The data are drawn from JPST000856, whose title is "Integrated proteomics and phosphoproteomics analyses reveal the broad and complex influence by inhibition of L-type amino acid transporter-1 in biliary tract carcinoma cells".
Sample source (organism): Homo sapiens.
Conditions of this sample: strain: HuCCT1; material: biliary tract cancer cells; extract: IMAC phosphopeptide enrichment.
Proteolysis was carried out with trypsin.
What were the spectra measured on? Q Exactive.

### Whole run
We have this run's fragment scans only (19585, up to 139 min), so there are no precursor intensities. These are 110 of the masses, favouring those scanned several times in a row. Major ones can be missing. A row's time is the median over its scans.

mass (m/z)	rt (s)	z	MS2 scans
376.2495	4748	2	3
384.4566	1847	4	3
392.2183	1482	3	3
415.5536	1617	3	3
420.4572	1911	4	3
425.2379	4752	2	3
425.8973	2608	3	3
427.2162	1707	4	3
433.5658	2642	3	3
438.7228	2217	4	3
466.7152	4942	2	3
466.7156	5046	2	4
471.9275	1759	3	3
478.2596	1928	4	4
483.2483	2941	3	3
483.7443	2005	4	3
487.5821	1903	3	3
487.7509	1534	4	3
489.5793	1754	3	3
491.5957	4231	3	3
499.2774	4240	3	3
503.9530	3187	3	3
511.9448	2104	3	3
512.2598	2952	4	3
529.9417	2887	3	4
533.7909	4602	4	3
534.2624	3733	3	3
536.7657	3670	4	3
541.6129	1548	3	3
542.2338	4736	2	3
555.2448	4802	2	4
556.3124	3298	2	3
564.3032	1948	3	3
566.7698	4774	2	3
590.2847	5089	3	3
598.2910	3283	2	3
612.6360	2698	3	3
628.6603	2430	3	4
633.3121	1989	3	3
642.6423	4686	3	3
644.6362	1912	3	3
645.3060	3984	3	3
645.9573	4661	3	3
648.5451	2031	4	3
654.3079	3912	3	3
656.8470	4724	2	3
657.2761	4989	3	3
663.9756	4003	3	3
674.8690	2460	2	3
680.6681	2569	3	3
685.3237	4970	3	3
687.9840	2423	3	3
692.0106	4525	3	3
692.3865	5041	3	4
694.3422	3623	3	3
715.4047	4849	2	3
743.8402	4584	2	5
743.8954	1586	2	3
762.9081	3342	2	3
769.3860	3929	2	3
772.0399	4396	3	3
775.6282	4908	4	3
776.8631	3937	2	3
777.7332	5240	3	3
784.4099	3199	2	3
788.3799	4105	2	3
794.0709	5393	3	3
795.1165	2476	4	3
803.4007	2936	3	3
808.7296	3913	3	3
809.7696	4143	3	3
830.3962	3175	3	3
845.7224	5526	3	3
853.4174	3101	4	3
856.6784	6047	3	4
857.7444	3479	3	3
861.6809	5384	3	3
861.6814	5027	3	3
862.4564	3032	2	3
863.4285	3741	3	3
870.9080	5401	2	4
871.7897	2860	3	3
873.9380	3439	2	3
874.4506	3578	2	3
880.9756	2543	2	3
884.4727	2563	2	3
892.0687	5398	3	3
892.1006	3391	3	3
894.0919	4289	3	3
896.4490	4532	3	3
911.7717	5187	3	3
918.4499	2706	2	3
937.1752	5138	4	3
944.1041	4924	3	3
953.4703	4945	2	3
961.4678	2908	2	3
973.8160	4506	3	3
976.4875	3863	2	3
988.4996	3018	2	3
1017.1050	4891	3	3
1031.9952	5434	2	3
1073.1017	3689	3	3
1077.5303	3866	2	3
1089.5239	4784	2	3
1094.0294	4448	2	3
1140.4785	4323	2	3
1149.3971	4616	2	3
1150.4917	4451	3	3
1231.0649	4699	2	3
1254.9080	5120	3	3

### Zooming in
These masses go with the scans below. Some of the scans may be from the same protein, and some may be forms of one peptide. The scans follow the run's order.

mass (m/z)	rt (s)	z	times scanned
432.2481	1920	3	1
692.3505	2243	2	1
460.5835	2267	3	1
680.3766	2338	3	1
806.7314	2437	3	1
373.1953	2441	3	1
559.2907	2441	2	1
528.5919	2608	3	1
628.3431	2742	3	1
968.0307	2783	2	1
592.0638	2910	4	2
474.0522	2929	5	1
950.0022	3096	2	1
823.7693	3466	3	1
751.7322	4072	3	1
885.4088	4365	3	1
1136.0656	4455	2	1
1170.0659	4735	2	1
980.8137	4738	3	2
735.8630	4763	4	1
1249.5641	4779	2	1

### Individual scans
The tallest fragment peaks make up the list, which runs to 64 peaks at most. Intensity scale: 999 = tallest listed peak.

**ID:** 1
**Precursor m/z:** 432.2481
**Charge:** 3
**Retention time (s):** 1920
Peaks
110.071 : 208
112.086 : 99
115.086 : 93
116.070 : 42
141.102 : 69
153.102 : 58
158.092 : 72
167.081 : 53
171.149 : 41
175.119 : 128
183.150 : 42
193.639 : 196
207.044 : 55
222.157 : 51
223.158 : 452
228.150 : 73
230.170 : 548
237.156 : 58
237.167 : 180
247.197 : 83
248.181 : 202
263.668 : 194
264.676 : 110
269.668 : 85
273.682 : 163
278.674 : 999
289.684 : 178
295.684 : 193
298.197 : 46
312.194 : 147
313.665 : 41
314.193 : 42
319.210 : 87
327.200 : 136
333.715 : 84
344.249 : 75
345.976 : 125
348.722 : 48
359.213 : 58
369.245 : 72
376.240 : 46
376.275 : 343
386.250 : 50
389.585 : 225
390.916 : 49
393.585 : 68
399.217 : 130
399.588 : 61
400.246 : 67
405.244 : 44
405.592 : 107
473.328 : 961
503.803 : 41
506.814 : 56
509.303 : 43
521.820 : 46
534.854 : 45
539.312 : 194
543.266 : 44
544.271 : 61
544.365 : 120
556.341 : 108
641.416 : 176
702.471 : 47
Possible identities:
1. [TMT6plex]-RST[Phospho]PAPK[TMT6plex] (confidence 85%)
2. [TMT6plex]-RS[Phospho]TPAPK[TMT6plex] (confidence 15%)
From: E3 ubiquitin-protein ligase UBR5 (UBR5, O95071)
Peak assignments (first sequence): 112.086 imm R-NH3; 193.639 b1++; 228.150 b2-H2O++; 230.170 tag ion; 237.156 b2++; 237.167 y2++; 278.674 b3-H3PO4++; 327.200 b4-H3PO4++; 376.275 y1; 399.588 parent-H3PO4+++; 473.328 y2; 544.365 y3; 556.341 b3-H3PO4; 641.416 y4

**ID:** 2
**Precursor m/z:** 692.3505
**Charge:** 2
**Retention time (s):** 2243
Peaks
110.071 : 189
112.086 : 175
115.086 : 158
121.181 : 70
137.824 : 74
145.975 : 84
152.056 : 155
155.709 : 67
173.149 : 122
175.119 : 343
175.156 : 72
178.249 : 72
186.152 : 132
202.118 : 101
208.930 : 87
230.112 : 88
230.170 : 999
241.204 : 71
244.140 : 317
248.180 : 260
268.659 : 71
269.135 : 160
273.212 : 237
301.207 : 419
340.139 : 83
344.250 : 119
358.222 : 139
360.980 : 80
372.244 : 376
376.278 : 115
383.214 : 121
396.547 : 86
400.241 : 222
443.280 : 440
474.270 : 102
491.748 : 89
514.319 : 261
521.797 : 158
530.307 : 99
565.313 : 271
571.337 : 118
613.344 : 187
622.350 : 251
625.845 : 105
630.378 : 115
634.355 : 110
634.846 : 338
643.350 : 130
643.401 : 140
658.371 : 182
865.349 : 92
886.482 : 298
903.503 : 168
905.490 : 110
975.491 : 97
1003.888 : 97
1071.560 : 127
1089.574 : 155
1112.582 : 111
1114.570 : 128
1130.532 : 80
Possible identities:
1. [TMT6plex]-AAAAGSLDRS[Phospho]R (confidence 99%)
From: Inner nuclear membrane protein Man1 (LEMD3, Q9Y2U8)
Peak assignments: 112.086 imm R-NH3; 175.119 y1; 230.170 tag ion; 244.140 y2-H3PO4; 273.212 a1; 301.207 b1; 344.250 a2; 372.244 b2; 400.241 y3-H3PO4; 443.280 b3; 514.319 b4; 521.797 b9++; 571.337 b5; 630.378 a6; 658.371 b6; 886.482 b8

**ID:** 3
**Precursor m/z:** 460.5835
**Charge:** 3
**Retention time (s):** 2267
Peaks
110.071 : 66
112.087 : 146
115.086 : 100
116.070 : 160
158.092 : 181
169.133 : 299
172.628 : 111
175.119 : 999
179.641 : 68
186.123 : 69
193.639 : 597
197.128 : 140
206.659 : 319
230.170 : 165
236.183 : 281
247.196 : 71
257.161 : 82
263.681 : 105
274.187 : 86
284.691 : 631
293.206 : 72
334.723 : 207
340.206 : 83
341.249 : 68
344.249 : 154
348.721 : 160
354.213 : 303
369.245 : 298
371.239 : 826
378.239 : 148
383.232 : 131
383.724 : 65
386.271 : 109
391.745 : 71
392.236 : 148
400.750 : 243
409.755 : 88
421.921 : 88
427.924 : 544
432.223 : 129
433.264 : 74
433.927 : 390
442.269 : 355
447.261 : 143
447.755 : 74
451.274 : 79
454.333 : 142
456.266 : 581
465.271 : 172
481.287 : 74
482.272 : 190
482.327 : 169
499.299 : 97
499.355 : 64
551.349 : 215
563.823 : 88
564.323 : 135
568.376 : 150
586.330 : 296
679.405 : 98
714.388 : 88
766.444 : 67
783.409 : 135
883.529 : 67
Possible identities:
1. [TMT6plex]-RIS[Phospho]QSQPVR (confidence 99%)
From: E3 ubiquitin-protein ligase UBR5 (UBR5, O95071)
Peak assignments: 112.087 imm R-NH3; 158.092 y1-NH3; 169.133 PV-CO internal; 175.119 y1; 186.123 y3++; 193.639 b1++; 197.128 PV internal; 230.170 tag ion; 257.161 y2-NH3; 274.187 y2; 284.691 b3-H3PO4++; 348.721 b4-H3PO4++; 354.213 y3-NH3; 371.239 y3; 386.271 b1; 392.236 b5-H3PO4++; 427.924 parent-H3PO4+++; 432.223 b5-H2O++; 456.266 b6-H3PO4++; 481.287 y4-H2O; 482.272 y4-NH3; 482.327 b2-NH3; 499.299 y4; 499.355 b2; 568.376 b3-H3PO4; 586.330 y5; 714.388 y6; 783.409 y7-H3PO4

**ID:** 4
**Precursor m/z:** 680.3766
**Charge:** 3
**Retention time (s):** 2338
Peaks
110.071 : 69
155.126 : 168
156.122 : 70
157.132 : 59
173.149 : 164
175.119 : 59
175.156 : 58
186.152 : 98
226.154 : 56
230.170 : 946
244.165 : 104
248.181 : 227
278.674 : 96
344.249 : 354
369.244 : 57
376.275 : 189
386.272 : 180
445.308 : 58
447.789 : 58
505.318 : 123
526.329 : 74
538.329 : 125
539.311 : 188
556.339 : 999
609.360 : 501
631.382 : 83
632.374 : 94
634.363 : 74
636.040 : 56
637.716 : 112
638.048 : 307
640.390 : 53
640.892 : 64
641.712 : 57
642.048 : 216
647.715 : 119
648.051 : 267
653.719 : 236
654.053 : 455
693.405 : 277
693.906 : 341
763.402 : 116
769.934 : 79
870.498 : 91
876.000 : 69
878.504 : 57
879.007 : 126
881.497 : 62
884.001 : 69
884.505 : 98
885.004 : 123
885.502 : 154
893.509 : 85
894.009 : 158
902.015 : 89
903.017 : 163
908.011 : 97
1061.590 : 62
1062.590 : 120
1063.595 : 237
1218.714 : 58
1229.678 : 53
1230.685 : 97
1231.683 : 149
Possible identities:
1. [TMT6plex]-RST[Phospho]PAPK[TMT6plex]EEEK[TMT6plex] (confidence 90%)
2. [TMT6plex]-RS[Phospho]TPAPK[TMT6plex]EEEK[TMT6plex] (confidence 10%)
From: E3 ubiquitin-protein ligase UBR5 (UBR5, O95071)
Peak assignments (first sequence): 230.170 tag ion; 278.674 b3-H3PO4++; 376.275 y1; 386.272 b1; 445.308 a2; 505.318 y2; 556.339 b3-H3PO4; 609.360 y6++; 634.363 y3; 647.715 parent-H3PO4+++; 648.051 parent-H3PO4+++ isotope; 693.405 y8++; 693.906 y8++ isotope; 763.402 y4; 881.497 PAPK[TMT6plex]EE internal

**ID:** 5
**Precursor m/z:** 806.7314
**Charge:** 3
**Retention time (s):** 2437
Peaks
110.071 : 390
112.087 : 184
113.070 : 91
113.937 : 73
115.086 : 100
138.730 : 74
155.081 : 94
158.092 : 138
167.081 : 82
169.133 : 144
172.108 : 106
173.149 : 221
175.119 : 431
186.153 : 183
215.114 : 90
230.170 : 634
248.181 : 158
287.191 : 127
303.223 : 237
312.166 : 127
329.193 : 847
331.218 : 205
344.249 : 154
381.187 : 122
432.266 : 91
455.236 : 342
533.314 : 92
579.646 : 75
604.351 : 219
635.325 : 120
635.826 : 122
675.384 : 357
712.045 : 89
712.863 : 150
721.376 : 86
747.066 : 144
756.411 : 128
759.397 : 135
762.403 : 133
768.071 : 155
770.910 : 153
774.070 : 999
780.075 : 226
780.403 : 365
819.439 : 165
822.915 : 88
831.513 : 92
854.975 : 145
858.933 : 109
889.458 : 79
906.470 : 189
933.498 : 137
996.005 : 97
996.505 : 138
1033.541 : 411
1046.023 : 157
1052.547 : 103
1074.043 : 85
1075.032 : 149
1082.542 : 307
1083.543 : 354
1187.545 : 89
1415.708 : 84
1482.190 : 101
Possible identities:
1. [TMT6plex]-TTTAAGSSHSRPGVPVEGS[Phospho]PGR selected as M+1 (confidence 95%)
From: Metal transporter CNNM3 (CNNM3, Q8NE01)
Peak assignments: 110.071 imm H; 112.087 imm R-NH3; 155.081 PG internal; 158.092 y1-NH3; 175.119 y1; 215.114 y2-NH3; 230.170 tag ion; 303.223 a1; 312.166 y3-NH3; 329.193 y3; 331.218 b1; 432.266 b2; 455.236 y5-H3PO4; 533.314 b3; 604.351 b4; 635.325 b11-NH3++; 635.826 b11-NH3++ isotope; 675.384 b5; 780.403 y8-H3PO4; 819.439 b7; 822.915 y17-H3PO4++; 906.470 b8; 996.005 b19-H3PO4++; 996.505 b19-H3PO4++ isotope; 1033.541 y11-H3PO4

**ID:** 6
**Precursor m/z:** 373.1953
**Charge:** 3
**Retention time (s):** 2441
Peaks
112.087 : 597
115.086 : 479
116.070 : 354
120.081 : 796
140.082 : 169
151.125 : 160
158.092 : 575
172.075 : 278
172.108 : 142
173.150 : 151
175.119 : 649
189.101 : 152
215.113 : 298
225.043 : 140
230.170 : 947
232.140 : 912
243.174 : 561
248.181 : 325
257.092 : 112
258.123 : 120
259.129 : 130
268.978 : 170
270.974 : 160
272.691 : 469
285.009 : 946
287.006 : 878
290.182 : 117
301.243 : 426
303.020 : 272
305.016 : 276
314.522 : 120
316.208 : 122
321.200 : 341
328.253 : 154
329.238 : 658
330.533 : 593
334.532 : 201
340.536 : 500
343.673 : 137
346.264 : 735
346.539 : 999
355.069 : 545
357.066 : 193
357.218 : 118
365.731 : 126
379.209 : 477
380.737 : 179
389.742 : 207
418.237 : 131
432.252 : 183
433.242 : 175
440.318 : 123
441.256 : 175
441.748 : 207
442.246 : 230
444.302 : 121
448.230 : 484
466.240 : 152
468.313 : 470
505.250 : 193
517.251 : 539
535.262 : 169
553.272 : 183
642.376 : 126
Possible identities:
1. [TMT6plex]-VRS[Phospho]SFGR (confidence 80%)
2. [TMT6plex]-VRSS[Phospho]FGR (confidence 20%)
From: Liprin-beta-1 (PPFIBP1, Q86W92)
Peak assignments (first sequence): 112.087 imm R-NH3; 120.081 imm F; 158.092 y1-NH3; 175.119 y1; 215.113 y2-NH3; 230.170 tag ion; 232.140 y2; 243.174 b2++; 301.243 a1; 321.200 b4-H3PO4++; 329.238 b1; 340.536 parent-H3PO4+++; 379.209 y3; 448.230 y4-H2O; 466.240 y4; 468.313 b2-NH3; 535.262 y5-H3PO4

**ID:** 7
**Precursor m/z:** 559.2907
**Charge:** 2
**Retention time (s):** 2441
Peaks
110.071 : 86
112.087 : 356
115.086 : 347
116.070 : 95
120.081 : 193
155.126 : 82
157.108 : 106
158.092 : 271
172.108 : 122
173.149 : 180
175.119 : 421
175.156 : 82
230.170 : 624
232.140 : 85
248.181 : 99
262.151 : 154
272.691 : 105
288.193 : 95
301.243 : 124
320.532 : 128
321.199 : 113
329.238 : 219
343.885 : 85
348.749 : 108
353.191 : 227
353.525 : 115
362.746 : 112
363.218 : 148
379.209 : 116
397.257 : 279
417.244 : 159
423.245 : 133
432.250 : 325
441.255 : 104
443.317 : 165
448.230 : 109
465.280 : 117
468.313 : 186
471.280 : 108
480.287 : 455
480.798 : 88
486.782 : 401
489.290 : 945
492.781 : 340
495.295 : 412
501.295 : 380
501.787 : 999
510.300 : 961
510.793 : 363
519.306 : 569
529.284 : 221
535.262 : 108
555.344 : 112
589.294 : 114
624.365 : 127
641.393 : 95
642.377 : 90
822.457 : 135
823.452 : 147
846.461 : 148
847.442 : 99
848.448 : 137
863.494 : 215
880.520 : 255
Possible identities:
1. [TMT6plex]-VRSS[Phospho]FGR (confidence 98%)
From: Liprin-beta-1 (PPFIBP1, Q86W92)
Peak assignments: 112.087 imm R-NH3; 120.081 imm F; 157.108 y1-H2O; 158.092 y1-NH3; 175.119 y1; 230.170 tag ion; 232.140 y2; 301.243 a1; 321.199 b4-H3PO4++; 329.238 b1; 379.209 y3; 423.245 b6-H3PO4++; 448.230 y4-H3PO4; 468.313 b2-NH3; 510.300 parent-H3PO4++; 535.262 y5-H3PO4; 555.344 b3-NH3; 641.393 b4-H3PO4

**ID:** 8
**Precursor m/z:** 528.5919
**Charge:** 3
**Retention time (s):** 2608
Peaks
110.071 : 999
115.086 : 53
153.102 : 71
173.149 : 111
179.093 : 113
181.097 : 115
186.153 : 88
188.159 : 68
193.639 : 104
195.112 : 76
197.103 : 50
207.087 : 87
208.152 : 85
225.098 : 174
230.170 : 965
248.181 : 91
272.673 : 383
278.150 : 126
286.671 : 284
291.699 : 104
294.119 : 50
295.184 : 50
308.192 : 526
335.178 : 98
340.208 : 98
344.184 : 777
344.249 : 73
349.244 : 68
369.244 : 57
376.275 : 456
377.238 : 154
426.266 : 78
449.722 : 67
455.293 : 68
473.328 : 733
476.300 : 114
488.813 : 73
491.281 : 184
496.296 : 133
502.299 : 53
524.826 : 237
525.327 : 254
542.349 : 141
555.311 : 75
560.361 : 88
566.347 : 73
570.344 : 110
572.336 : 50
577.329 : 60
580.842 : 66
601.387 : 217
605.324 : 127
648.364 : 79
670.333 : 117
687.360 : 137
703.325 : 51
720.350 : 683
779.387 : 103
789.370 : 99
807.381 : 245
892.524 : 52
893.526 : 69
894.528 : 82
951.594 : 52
Possible identities:
1. [TMT6plex]-FNNDSHS[Phospho]PK[TMT6plex] (confidence 99%)
From: Rho GTPase-activating protein 12 (ARHGAP12, Q8IWW6)
Peak assignments: 110.071 imm H; 230.170 tag ion; 340.208 y4-H3PO4++; 349.244 a1; 376.275 y1; 377.238 b1; 473.328 y2; 491.281 b2; 542.349 y3-H3PO4; 577.329 a3; 605.324 b3; 703.325 b4-NH3; 720.350 b4; 779.387 a5; 789.370 b5-H2O; 807.381 b5

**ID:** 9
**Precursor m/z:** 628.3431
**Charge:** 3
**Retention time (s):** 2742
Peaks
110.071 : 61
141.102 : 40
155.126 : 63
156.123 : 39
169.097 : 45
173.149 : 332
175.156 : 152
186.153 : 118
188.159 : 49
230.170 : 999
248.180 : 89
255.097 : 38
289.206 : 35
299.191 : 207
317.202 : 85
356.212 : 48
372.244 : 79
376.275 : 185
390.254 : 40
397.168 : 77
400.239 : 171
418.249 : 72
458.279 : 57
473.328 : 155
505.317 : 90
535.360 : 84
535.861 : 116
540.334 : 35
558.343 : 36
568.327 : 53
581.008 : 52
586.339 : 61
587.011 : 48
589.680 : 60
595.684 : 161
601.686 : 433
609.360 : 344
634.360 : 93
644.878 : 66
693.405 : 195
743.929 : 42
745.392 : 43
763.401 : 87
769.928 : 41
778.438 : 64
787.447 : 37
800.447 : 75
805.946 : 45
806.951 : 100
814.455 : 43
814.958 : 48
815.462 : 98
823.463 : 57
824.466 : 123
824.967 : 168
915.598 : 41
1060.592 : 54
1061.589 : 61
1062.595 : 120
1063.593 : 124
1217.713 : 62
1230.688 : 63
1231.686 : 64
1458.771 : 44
Against scan 4, this peptide measures about 156.10 Da lighter. Shared peaks include scan 4's y1, y2, y3, y4, y6++ and y8++.
Possible identities:
1. [TMT6plex]-S[Phospho]TPAPK[TMT6plex]EEEK[TMT6plex] (confidence 80%)
2. [TMT6plex]-ST[Phospho]PAPK[TMT6plex]EEEK[TMT6plex] (confidence 20%)
From: E3 ubiquitin-protein ligase UBR5 (UBR5, O95071)
Peak assignments (first sequence): 230.170 tag ion; 376.275 y1; 397.168 b1; 400.239 b2-H3PO4; 505.317 y2; 568.327 b4-H3PO4; 595.684 parent-H3PO4+++; 609.360 y6++; 634.360 y3; 644.878 y7++; 693.405 y8++; 743.929 y9++; 745.392 y4-H2O; 763.401 y4; 1217.713 y6

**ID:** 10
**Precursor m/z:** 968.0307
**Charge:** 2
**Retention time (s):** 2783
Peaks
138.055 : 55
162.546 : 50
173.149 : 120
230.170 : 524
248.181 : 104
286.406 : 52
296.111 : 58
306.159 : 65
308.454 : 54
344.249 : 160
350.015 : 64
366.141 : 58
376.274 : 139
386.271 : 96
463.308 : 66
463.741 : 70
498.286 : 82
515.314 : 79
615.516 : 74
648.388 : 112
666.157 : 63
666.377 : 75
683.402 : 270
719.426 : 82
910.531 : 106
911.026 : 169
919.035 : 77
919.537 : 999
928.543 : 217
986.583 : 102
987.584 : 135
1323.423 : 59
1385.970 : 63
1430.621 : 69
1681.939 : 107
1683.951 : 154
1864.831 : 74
Possible identities:
1. [TMT6plex]-REVS[Phospho]PAPAVAGQSK[TMT6plex] (confidence 99%)
From: Signal-induced proliferation-associated 1-like protein 3 (SIPA1L3, O60292)
Peak assignments: 230.170 tag ion; 376.274 y1; 386.271 b1; 463.308 y2; 498.286 b2-NH3; 515.314 b2; 648.388 y4; 683.402 b4-H3PO4; 719.426 y5; 919.035 parent-H3PO4++; 986.583 y8

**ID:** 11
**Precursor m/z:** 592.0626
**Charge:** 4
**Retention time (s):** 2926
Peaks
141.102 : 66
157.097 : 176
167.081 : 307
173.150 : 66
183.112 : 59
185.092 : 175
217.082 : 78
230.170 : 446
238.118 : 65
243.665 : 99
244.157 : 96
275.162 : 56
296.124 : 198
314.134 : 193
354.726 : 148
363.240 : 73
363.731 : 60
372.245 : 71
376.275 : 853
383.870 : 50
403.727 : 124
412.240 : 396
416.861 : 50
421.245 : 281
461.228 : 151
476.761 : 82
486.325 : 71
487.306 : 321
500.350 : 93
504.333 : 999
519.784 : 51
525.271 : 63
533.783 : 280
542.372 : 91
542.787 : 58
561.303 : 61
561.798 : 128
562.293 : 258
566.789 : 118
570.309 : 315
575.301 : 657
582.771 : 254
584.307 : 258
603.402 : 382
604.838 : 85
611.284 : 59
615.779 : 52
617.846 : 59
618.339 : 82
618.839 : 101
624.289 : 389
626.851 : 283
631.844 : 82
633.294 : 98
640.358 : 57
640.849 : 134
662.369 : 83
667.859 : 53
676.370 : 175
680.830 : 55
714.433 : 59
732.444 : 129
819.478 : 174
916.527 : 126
Possible identities:
1. [TMT6plex]-RRPS[Phospho]DENTIAPSEVQK[TMT6plex] (confidence 99%)
From: Liprin-beta-1 (PPFIBP1, Q86W92)
Peak assignments: 157.097 PS-CO internal; 167.081 PS-H2O internal; 185.092 PS internal; 217.082 SE internal; 230.170 tag ion; 244.157 y2-NH3++; 296.124 PSE-H2O internal; 314.134 PSE internal; 354.726 b4-H3PO4++; 376.275 y1; 412.240 b5-H3PO4++; 461.228 b5++; 476.761 b6-H3PO4++; 486.325 y2-H2O; 487.306 y2-NH3; 504.333 y2; 533.783 b7-H3PO4++; 542.372 b2; 582.771 b7++; 584.307 b8-H3PO4++; 603.402 y3; 624.289 b8-H2O++; 633.294 b8++; 640.849 b9-H3PO4++; 676.370 b10-H3PO4++; 680.830 b9-H2O++; 714.433 y4-H2O; 732.444 y4; 819.478 y5; 916.527 y6

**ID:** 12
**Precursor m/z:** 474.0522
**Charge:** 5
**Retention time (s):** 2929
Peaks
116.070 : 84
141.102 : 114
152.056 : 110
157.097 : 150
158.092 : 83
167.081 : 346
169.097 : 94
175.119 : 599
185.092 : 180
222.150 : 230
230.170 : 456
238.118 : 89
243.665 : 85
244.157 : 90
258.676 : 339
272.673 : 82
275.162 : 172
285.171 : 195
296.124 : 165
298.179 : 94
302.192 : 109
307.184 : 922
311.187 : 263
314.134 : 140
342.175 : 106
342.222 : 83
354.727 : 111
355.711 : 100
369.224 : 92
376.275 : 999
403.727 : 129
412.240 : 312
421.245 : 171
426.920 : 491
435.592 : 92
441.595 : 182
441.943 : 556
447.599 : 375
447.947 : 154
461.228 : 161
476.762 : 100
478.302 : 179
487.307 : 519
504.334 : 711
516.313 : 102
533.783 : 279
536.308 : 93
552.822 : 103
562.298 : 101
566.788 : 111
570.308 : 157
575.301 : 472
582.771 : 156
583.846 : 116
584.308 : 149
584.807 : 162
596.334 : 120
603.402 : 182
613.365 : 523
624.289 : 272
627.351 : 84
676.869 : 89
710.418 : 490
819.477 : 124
Possible identities:
1. [TMT6plex]-RRPS[Phospho]DENTIAPSEVQK[TMT6plex] selected as M+1 (confidence 99%)
From: Liprin-beta-1 (PPFIBP1, Q86W92)
Peak assignments: 230.170 tag ion; 244.157 y2-NH3++; 296.124 PSE-H2O internal; 314.134 PSE internal; 354.727 b4-H3PO4++; 376.275 y1; 412.240 b5-H3PO4++; 461.228 b5++; 476.762 b6-H3PO4++; 487.307 y2-NH3; 504.334 y2; 533.783 b7-H3PO4++; 582.771 b7++; 584.308 b8-H3PO4++; 584.807 b8-H3PO4++ isotope; 603.402 y3; 624.289 b8-H2O++; 819.477 y5

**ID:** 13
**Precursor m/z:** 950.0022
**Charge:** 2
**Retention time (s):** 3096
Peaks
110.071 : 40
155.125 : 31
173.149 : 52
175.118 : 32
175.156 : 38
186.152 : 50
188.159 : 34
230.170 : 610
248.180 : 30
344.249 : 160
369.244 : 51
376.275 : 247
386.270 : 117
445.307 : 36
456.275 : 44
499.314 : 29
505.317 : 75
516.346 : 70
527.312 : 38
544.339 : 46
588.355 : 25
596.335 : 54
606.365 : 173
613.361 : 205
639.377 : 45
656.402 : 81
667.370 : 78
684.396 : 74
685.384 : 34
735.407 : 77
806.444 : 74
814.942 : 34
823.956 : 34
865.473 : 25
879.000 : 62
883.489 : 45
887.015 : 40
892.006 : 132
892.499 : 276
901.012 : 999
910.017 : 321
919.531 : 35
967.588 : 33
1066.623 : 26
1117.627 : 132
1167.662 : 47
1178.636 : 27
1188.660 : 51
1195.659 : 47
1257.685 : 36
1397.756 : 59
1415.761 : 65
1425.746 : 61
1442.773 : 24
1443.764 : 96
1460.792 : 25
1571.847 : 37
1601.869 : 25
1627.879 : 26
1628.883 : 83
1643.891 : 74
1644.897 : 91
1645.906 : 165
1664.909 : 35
Possible identities:
1. [TMT6plex]-RSAS[Phospho]APTLAETEK[TMT6plex] (confidence 99%)
From: a variant or close relative of Liprin-beta-1 (PPFIBP1, Q86W92)
Peak assignments: 230.170 tag ion; 376.275 y1; 386.270 b1; 445.307 a2; 456.275 b2-NH3; 505.317 y2; 516.346 a3; 527.312 b3-NH3; 544.339 b3; 588.355 y3-H2O; 606.365 y3; 613.361 b4-H3PO4; 684.396 b5-H3PO4; 735.407 y4; 806.444 y5; 901.012 parent-H3PO4++; 919.531 y6; 1066.623 b9-H3PO4; 1117.627 y8; 1188.660 y9; 1195.659 b10-H3PO4; 1257.685 y10-H3PO4; 1415.761 y12-H3PO4; 1425.746 b12-H3PO4

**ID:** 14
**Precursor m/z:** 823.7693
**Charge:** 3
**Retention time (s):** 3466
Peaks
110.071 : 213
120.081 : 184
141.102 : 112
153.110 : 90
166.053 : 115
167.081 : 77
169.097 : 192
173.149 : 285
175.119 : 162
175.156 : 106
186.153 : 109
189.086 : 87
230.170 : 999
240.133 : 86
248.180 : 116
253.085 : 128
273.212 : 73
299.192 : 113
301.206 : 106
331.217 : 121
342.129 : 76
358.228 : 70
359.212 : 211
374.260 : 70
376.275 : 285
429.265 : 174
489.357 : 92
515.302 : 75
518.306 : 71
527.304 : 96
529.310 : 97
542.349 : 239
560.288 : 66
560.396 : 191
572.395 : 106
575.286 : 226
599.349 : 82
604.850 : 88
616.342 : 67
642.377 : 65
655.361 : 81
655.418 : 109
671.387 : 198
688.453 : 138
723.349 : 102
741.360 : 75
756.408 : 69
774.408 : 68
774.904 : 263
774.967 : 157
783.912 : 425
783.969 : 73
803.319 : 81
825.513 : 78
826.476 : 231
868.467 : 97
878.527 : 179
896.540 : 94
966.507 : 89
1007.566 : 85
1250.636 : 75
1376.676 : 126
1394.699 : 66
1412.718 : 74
Possible identities:
1. [TMT6plex]-QPAQELSPT[Phospho]PGGTAHQALK[TMT6plex] (confidence 60%)
2. [TMT6plex]-QPAQELS[Phospho]PTPGGTAHQALK[TMT6plex] (confidence 25%)
From: Centrosomal protein of 131 kDa (CEP131, Q9UPN4)
Peak assignments (first sequence): 110.071 imm H; 230.170 tag ion; 358.228 b1; 376.275 y1; 489.357 y2; 560.396 y3; 604.850 y10++; 688.453 y4; 825.513 y5; 966.507 b7-NH3

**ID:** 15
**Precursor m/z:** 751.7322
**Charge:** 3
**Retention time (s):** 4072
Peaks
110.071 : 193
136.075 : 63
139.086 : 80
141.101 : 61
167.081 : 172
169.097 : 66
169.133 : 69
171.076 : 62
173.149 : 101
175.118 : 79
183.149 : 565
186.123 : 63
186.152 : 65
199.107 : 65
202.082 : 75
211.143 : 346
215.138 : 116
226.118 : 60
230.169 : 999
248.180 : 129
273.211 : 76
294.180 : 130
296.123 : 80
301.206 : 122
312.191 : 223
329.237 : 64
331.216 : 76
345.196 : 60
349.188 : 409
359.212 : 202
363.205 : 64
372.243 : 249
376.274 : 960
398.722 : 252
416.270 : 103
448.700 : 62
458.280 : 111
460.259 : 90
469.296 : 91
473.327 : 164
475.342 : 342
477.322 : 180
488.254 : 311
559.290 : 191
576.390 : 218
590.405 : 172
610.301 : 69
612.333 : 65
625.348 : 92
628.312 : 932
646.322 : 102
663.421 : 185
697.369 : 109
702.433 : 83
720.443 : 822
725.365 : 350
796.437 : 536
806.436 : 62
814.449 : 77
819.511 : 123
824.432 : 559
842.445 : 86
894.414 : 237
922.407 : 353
Possible identities:
1. [TMT6plex]-EEAS[Phospho]PVPLTSNVGSTVK[TMT6plex] (confidence 90%)
2. [TMT6plex]-EEASPVPLT[Phospho]SNVGSTVK[TMT6plex] (confidence 5%)
From: Synergin gamma (SYNRG, Q9UMZ2)
Peak assignments (first sequence): 183.149 PL-CO internal; 202.082 SN internal; 211.143 PL internal; 215.138 LT internal; 230.169 tag ion; 294.180 PVP internal; 312.191 PLT internal; 331.216 a1; 359.212 b1; 376.274 y1; 458.280 y7-H2O++; 460.259 a2; 475.342 y2; 488.254 b2; 559.290 b3; 576.390 y3; 612.333 PLTSNV internal; 628.312 b4-H3PO4; 663.421 y4; 702.433 y5-H2O; 720.443 y5; 725.365 b5-H3PO4; 819.511 y6; 824.432 b6-H3PO4; 894.414 a6; 922.407 b6

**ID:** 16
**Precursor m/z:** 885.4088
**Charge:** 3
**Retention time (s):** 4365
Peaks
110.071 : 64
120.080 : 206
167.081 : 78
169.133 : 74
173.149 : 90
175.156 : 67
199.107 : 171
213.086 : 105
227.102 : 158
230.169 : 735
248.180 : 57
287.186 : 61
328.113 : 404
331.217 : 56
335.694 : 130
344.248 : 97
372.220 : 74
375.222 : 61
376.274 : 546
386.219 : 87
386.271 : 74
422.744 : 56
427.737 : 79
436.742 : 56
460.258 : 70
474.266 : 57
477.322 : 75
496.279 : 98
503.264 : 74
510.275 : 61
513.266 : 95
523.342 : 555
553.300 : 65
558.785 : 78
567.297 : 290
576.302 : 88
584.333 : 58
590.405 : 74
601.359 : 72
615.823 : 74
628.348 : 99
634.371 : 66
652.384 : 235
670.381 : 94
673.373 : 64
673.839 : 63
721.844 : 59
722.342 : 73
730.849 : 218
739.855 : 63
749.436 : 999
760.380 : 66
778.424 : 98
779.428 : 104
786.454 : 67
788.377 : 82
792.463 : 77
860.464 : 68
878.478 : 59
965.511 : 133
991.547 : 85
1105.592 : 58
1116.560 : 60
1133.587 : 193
Possible identities:
1. [TMT6plex]-RSQS[Phospho]TTFNPDDMSEPEFK[TMT6plex] (confidence 95%)
From: Liprin-beta-1 (PPFIBP1, Q86W92)
Peak assignments: 120.080 imm F; 199.107 EP-CO internal; 213.086 PD internal; 227.102 EP internal; 230.169 tag ion; 328.113 PDD internal; 335.694 b4-H3PO4++; 375.222 y4++; 376.274 y1; 386.219 b5-H3PO4++; 386.271 b1; 436.742 b6-H3PO4++; 510.275 b7-H3PO4++; 523.342 y2; 567.297 b8-H3PO4++; 584.333 b3-NH3; 601.359 b3; 615.823 b9-H3PO4++; 634.371 y3-H2O; 652.384 y3; 670.381 b4-H3PO4; 730.849 b11-H3PO4++; 749.436 y4; 860.464 y5-H2O; 878.478 y5; 965.511 y6; 1133.587 b8-H3PO4

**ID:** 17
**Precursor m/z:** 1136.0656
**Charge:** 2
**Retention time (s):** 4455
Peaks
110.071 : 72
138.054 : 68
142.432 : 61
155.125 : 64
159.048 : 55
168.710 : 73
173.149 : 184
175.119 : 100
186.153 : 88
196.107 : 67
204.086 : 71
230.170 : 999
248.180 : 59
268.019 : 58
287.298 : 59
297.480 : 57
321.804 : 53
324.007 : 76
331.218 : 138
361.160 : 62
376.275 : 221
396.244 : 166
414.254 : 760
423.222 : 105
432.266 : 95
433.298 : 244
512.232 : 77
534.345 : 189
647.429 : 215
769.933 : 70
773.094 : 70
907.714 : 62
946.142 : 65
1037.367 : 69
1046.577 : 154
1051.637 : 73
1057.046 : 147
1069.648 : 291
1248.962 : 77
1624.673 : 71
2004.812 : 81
Possible identities:
1. [TMT6plex]-TT[Phospho]PTM[Oxidation]SEEPPLDLTGK[TMT6plex] (confidence 55%)
2. [TMT6plex]-TTPT[Phospho]M[Oxidation]SEEPPLDLTGK[TMT6plex] (confidence 15%)
3. [TMT6plex]-TTPTM[Oxidation]S[Phospho]EEPPLDLTGK[TMT6plex] (confidence 15%)
From: Signal-induced proliferation-associated 1-like protein 3 (SIPA1L3, O60292)
Peak assignments (first sequence): 230.170 tag ion; 331.218 b1; 376.275 y1; 414.254 b2-H3PO4; 423.222 PPLD internal; 433.298 y2; 512.232 b2; 534.345 y3; 647.429 y4; 1051.637 y8-H2O; 1069.648 y8

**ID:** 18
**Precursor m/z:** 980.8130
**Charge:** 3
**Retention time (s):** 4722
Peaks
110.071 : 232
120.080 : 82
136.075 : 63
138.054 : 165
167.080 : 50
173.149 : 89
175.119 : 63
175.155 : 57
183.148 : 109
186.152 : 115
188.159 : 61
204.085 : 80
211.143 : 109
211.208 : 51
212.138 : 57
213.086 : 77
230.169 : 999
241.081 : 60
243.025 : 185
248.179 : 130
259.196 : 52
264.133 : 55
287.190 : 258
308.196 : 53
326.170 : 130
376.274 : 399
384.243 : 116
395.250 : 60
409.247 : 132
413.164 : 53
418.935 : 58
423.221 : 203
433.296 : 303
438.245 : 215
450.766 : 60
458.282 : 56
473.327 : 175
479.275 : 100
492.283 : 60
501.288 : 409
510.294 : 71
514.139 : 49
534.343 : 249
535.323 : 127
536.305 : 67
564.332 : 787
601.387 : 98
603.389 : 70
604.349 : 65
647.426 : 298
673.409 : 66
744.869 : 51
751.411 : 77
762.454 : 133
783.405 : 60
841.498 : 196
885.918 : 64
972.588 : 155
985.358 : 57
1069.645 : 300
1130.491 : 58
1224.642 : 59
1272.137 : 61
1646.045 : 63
Possible identities:
1. [TMT6plex]-GPPT[Phospho]PRTTPTMS[Phospho]EEPPLDLTGK[TMT6plex] (confidence 45%)
2. [TMT6plex]-GPPT[Phospho]PRTTPT[Phospho]MSEEPPLDLTGK[TMT6plex] (confidence 40%)
3. [TMT6plex]-GPPT[Phospho]PRTT[Phospho]PTMSEEPPLDLTGK[TMT6plex] (confidence 10%)
From: Signal-induced proliferation-associated 1-like protein 3 (SIPA1L3, O60292)
Peak assignments (first sequence): 230.169 tag ion; 259.196 a1; 287.190 b1; 308.196 PPL internal; 326.170 PLD internal; 376.274 y1; 384.243 b2; 409.247 b6-H3PO4++; 423.221 PPLD internal; 433.296 y2; 510.294 b8-H3PO4++; 534.343 y3; 535.323 y8++; 536.305 PPLDL internal; 564.332 b4-H3PO4; 647.426 y4; 762.454 y5; 972.588 y7; 1069.645 y8

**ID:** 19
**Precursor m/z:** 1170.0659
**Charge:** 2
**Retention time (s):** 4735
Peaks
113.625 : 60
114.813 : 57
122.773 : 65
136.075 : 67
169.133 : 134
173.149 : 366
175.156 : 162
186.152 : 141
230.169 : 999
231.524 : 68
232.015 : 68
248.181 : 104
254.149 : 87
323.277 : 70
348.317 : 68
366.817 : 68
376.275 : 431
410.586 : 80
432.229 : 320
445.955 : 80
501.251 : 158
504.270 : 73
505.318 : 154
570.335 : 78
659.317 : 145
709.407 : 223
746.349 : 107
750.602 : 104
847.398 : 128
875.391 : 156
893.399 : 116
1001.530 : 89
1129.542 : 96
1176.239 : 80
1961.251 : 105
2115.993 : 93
Possible identities:
1. [TMT6plex]-SDS[Phospho]ASSEPVGIYQGFEK[TMT6plex] (confidence 45%)
2. [TMT6plex]-SDSASSEPVGIY[Phospho]QGFEK[TMT6plex] (confidence 30%)
3. [TMT6plex]-SDSAS[Phospho]SEPVGIYQGFEK[TMT6plex] (confidence 10%)
4. [TMT6plex]-SDSASS[Phospho]EPVGIYQGFEK[TMT6plex] (confidence 10%)
From: Protein kinase C delta type (PRKCD, Q05655)
Peak assignments (first sequence): 136.075 imm Y; 230.169 tag ion; 254.149 PVG internal; 376.275 y1; 432.229 b2; 501.251 b3-H3PO4; 505.318 y2; 659.317 b5-H3PO4; 709.407 y4; 746.349 b6-H3PO4; 875.391 b7-H3PO4

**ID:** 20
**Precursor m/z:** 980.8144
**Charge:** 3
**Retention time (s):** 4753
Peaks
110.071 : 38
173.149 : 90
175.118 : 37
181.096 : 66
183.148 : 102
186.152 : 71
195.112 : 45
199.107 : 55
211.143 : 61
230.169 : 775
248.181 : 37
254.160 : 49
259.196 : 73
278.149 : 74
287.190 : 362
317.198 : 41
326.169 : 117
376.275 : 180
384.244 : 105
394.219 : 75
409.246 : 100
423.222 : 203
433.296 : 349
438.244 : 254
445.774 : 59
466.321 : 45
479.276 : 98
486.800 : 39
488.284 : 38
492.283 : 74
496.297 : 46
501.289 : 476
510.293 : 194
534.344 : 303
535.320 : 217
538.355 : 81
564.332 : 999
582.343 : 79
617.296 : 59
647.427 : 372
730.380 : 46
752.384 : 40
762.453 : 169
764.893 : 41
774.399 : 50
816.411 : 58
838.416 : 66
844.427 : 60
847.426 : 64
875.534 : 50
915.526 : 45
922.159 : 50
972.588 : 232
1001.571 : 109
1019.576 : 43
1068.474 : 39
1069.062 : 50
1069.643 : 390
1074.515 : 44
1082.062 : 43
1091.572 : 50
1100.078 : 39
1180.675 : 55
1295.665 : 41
Possible identities:
1. [TMT6plex]-GPPT[Phospho]PRTTPTMS[Phospho]EEPPLDLTGK[TMT6plex] (confidence 30%)
2. [TMT6plex]-GPPT[Phospho]PRTTPT[Phospho]MSEEPPLDLTGK[TMT6plex] (confidence 20%)
3. [TMT6plex]-GPPTPRTT[Phospho]PTMS[Phospho]EEPPLDLTGK[TMT6plex] (confidence 20%)
4. [TMT6plex]-GPPTPRTT[Phospho]PT[Phospho]MSEEPPLDLTGK[TMT6plex] (confidence 15%)
From: Signal-induced proliferation-associated 1-like protein 3 (SIPA1L3, O60292)
Peak assignments (first sequence): 181.096 TP-H2O internal; 183.148 PL-CO internal; 195.112 PP internal; 199.107 TP internal; 211.143 PL internal; 230.169 tag ion; 254.160 PR internal; 259.196 a1; 287.190 b1; 326.169 PLD internal; 376.275 y1; 384.244 b2; 409.246 b6-H3PO4++; 423.222 PPLD internal; 433.296 y2; 486.800 y7++; 510.293 b8-H3PO4++; 534.344 y3; 535.320 y8++; 564.332 b4-H3PO4; 647.427 y4; 762.453 y5; 875.534 y6; 972.588 y7; 1019.576 b8-H3PO4; 1069.643 y8; 1180.675 y9-H2O

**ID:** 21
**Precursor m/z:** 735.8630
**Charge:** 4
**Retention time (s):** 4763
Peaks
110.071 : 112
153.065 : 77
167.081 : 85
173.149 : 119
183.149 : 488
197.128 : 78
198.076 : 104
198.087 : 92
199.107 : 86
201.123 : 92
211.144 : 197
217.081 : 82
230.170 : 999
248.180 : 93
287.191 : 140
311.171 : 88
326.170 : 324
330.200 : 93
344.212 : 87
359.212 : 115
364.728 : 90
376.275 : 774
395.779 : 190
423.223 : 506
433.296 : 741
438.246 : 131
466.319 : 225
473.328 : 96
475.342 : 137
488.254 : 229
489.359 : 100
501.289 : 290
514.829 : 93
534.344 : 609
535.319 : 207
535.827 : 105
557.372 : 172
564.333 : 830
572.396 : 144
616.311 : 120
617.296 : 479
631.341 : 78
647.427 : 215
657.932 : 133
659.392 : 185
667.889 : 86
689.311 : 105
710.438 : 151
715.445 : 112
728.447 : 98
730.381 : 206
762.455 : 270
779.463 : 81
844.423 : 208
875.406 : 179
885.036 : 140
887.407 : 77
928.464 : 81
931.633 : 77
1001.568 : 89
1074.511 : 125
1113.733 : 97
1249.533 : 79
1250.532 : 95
Possible identities:
1. [TMT6plex]-GPPT[Phospho]PRTT[Phospho]PTMSEEPPLDLTGK[TMT6plex] (confidence 55%)
2. [TMT6plex]-GPPT[Phospho]PRT[Phospho]TPTMSEEPPLDLTGK[TMT6plex] (confidence 10%)
3. [TMT6plex]-GPPT[Phospho]PRTTPTMS[Phospho]EEPPLDLTGK[TMT6plex] (confidence 10%)
4. [TMT6plex]-GPPT[Phospho]PRTTPT[Phospho]MSEEPPLDLTGK[TMT6plex] (confidence 10%)
From: Signal-induced proliferation-associated 1-like protein 3 (SIPA1L3, O60292), if the peptide is right
Peak assignments (first sequence): 230.170 tag ion; 287.191 b1; 326.170 PLD internal; 376.275 y1; 423.223 PPLD internal; 433.296 y2; 534.344 y3; 564.333 b4-H3PO4; 647.427 y4; 689.311 b10-H2O++; 762.455 y5; 887.407 b14-H3PO4++

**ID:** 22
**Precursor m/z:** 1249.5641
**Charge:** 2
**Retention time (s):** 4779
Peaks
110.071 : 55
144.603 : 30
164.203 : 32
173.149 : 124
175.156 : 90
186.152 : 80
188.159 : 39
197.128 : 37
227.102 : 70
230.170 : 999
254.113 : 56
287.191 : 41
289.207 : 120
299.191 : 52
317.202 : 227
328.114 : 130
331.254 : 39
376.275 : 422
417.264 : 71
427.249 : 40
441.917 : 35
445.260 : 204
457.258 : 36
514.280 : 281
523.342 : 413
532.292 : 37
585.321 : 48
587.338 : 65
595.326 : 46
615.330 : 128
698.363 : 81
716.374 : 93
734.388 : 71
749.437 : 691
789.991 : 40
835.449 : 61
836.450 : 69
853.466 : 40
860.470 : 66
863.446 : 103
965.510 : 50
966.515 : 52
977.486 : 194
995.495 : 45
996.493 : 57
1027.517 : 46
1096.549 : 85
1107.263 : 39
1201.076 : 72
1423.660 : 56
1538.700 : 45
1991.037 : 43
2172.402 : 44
Relative to scan 16, the neutral mass is about 156.09 Da lighter. Shared peaks include that scan's y1, y2, y4 and y6. Shifted by that mass: that scan's b3 to 445.260 (b2 here).
Possible identities:
1. [TMT6plex]-SQST[Phospho]TFNPDDMSEPEFK[TMT6plex] (confidence 65%)
2. [TMT6plex]-SQSTT[Phospho]FNPDDMSEPEFK[TMT6plex] (confidence 25%)
3. [TMT6plex]-SQS[Phospho]TTFNPDDMSEPEFK[TMT6plex] (confidence 10%)
From: Liprin-beta-1 (PPFIBP1, Q86W92)
Peak assignments (first sequence): 227.102 EP internal; 230.170 tag ion; 289.207 a1; 317.202 b1; 328.114 PDD internal; 376.275 y1; 417.264 a2; 427.249 b2-H2O; 445.260 b2; 514.280 b3-H2O; 523.342 y2; 532.292 b3; 615.330 b4-H3PO4; 716.374 b5-H3PO4; 749.437 y4; 860.470 y5-H2O; 863.446 b6-H3PO4; 965.510 y6; 966.515 y6 isotope; 977.486 b7-H3PO4; 1096.549 y7; 1423.660 y10

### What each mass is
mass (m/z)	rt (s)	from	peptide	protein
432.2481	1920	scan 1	[TMT6plex]-RST[Phospho]PAPK[TMT6plex] (site uncertain)	UBR5
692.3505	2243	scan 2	[TMT6plex]-AAAAGSLDRS[Phospho]R	LEMD3
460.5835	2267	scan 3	[TMT6plex]-RIS[Phospho]QSQPVR	UBR5
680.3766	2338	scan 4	[TMT6plex]-RST[Phospho]PAPK[TMT6plex]EEEK[TMT6plex] (site uncertain)	UBR5
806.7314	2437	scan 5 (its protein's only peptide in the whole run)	[TMT6plex]-TTTAAGSSHSRPGVPVEGS[Phospho]PGR selected as M+1	CNNM3 (rests on one peptide)
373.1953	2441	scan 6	[TMT6plex]-VRS[Phospho]SFGR (site uncertain)	PPFIBP1
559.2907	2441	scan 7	[TMT6plex]-VRSS[Phospho]FGR	PPFIBP1
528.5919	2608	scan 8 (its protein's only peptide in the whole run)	[TMT6plex]-FNNDSHS[Phospho]PK[TMT6plex]	ARHGAP12 (rests on one peptide)
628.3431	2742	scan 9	[TMT6plex]-S[Phospho]TPAPK[TMT6plex]EEEK[TMT6plex] (site uncertain)	UBR5
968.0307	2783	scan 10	[TMT6plex]-REVS[Phospho]PAPAVAGQSK[TMT6plex]	SIPA1L3
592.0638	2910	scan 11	[TMT6plex]-RRPS[Phospho]DENTIAPSEVQK[TMT6plex]	PPFIBP1
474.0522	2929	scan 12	[TMT6plex]-RRPS[Phospho]DENTIAPSEVQK[TMT6plex] selected as M+1	PPFIBP1
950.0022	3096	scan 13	[TMT6plex]-RSAS[Phospho]APTLAETEK[TMT6plex]	a variant or close relative of PPFIBP1
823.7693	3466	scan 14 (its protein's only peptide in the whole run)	[TMT6plex]-QPAQELSPT[Phospho]PGGTAHQALK[TMT6plex] (site uncertain)	CEP131 (rests on one peptide)
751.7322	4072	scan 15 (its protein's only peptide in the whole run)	[TMT6plex]-EEAS[Phospho]PVPLTSNVGSTVK[TMT6plex] (site uncertain)	SYNRG (rests on one peptide)
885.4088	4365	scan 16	[TMT6plex]-RSQS[Phospho]TTFNPDDMSEPEFK[TMT6plex]	PPFIBP1
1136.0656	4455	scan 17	[TMT6plex]-TT[Phospho]PTM[Oxidation]SEEPPLDLTGK[TMT6plex] (site uncertain)	SIPA1L3
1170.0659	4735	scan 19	[TMT6plex]-SDS[Phospho]ASSEPVGIYQGFEK[TMT6plex] (site uncertain)	PRKCD
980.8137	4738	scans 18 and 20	[TMT6plex]-GPPT[Phospho]PRTTPTMS[Phospho]EEPPLDLTGK[TMT6plex] (site uncertain)	SIPA1L3
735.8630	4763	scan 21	[TMT6plex]-GPPT[Phospho]PRTT[Phospho]PTMSEEPPLDLTGK[TMT6plex] (uncertain)	SIPA1L3, if the peptide is right
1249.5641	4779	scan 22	[TMT6plex]-SQST[Phospho]TFNPDDMSEPEFK[TMT6plex] (site uncertain)	PPFIBP1

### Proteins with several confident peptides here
- Scans 1, 3, 4 and 9: 4 peptides of E3 ubiquitin-protein ligase UBR5 (UBR5, O95071). These scans cover residues 635-645 and 1547-1555 of its 2799 residues.
- Scans 6, 7, 11, 12, 13, 16 and 22: 5 peptides of Liprin-beta-1 (PPFIBP1, Q86W92) or of its close relatives.
- Scans 10, 17, 18 and 20: 3 peptides of Signal-induced proliferation-associated 1-like protein 3 (SIPA1L3, O60292). These scans cover residues 1361-1374 and 1696-1717 of its 1781 residues. Scan 21 may belong here too.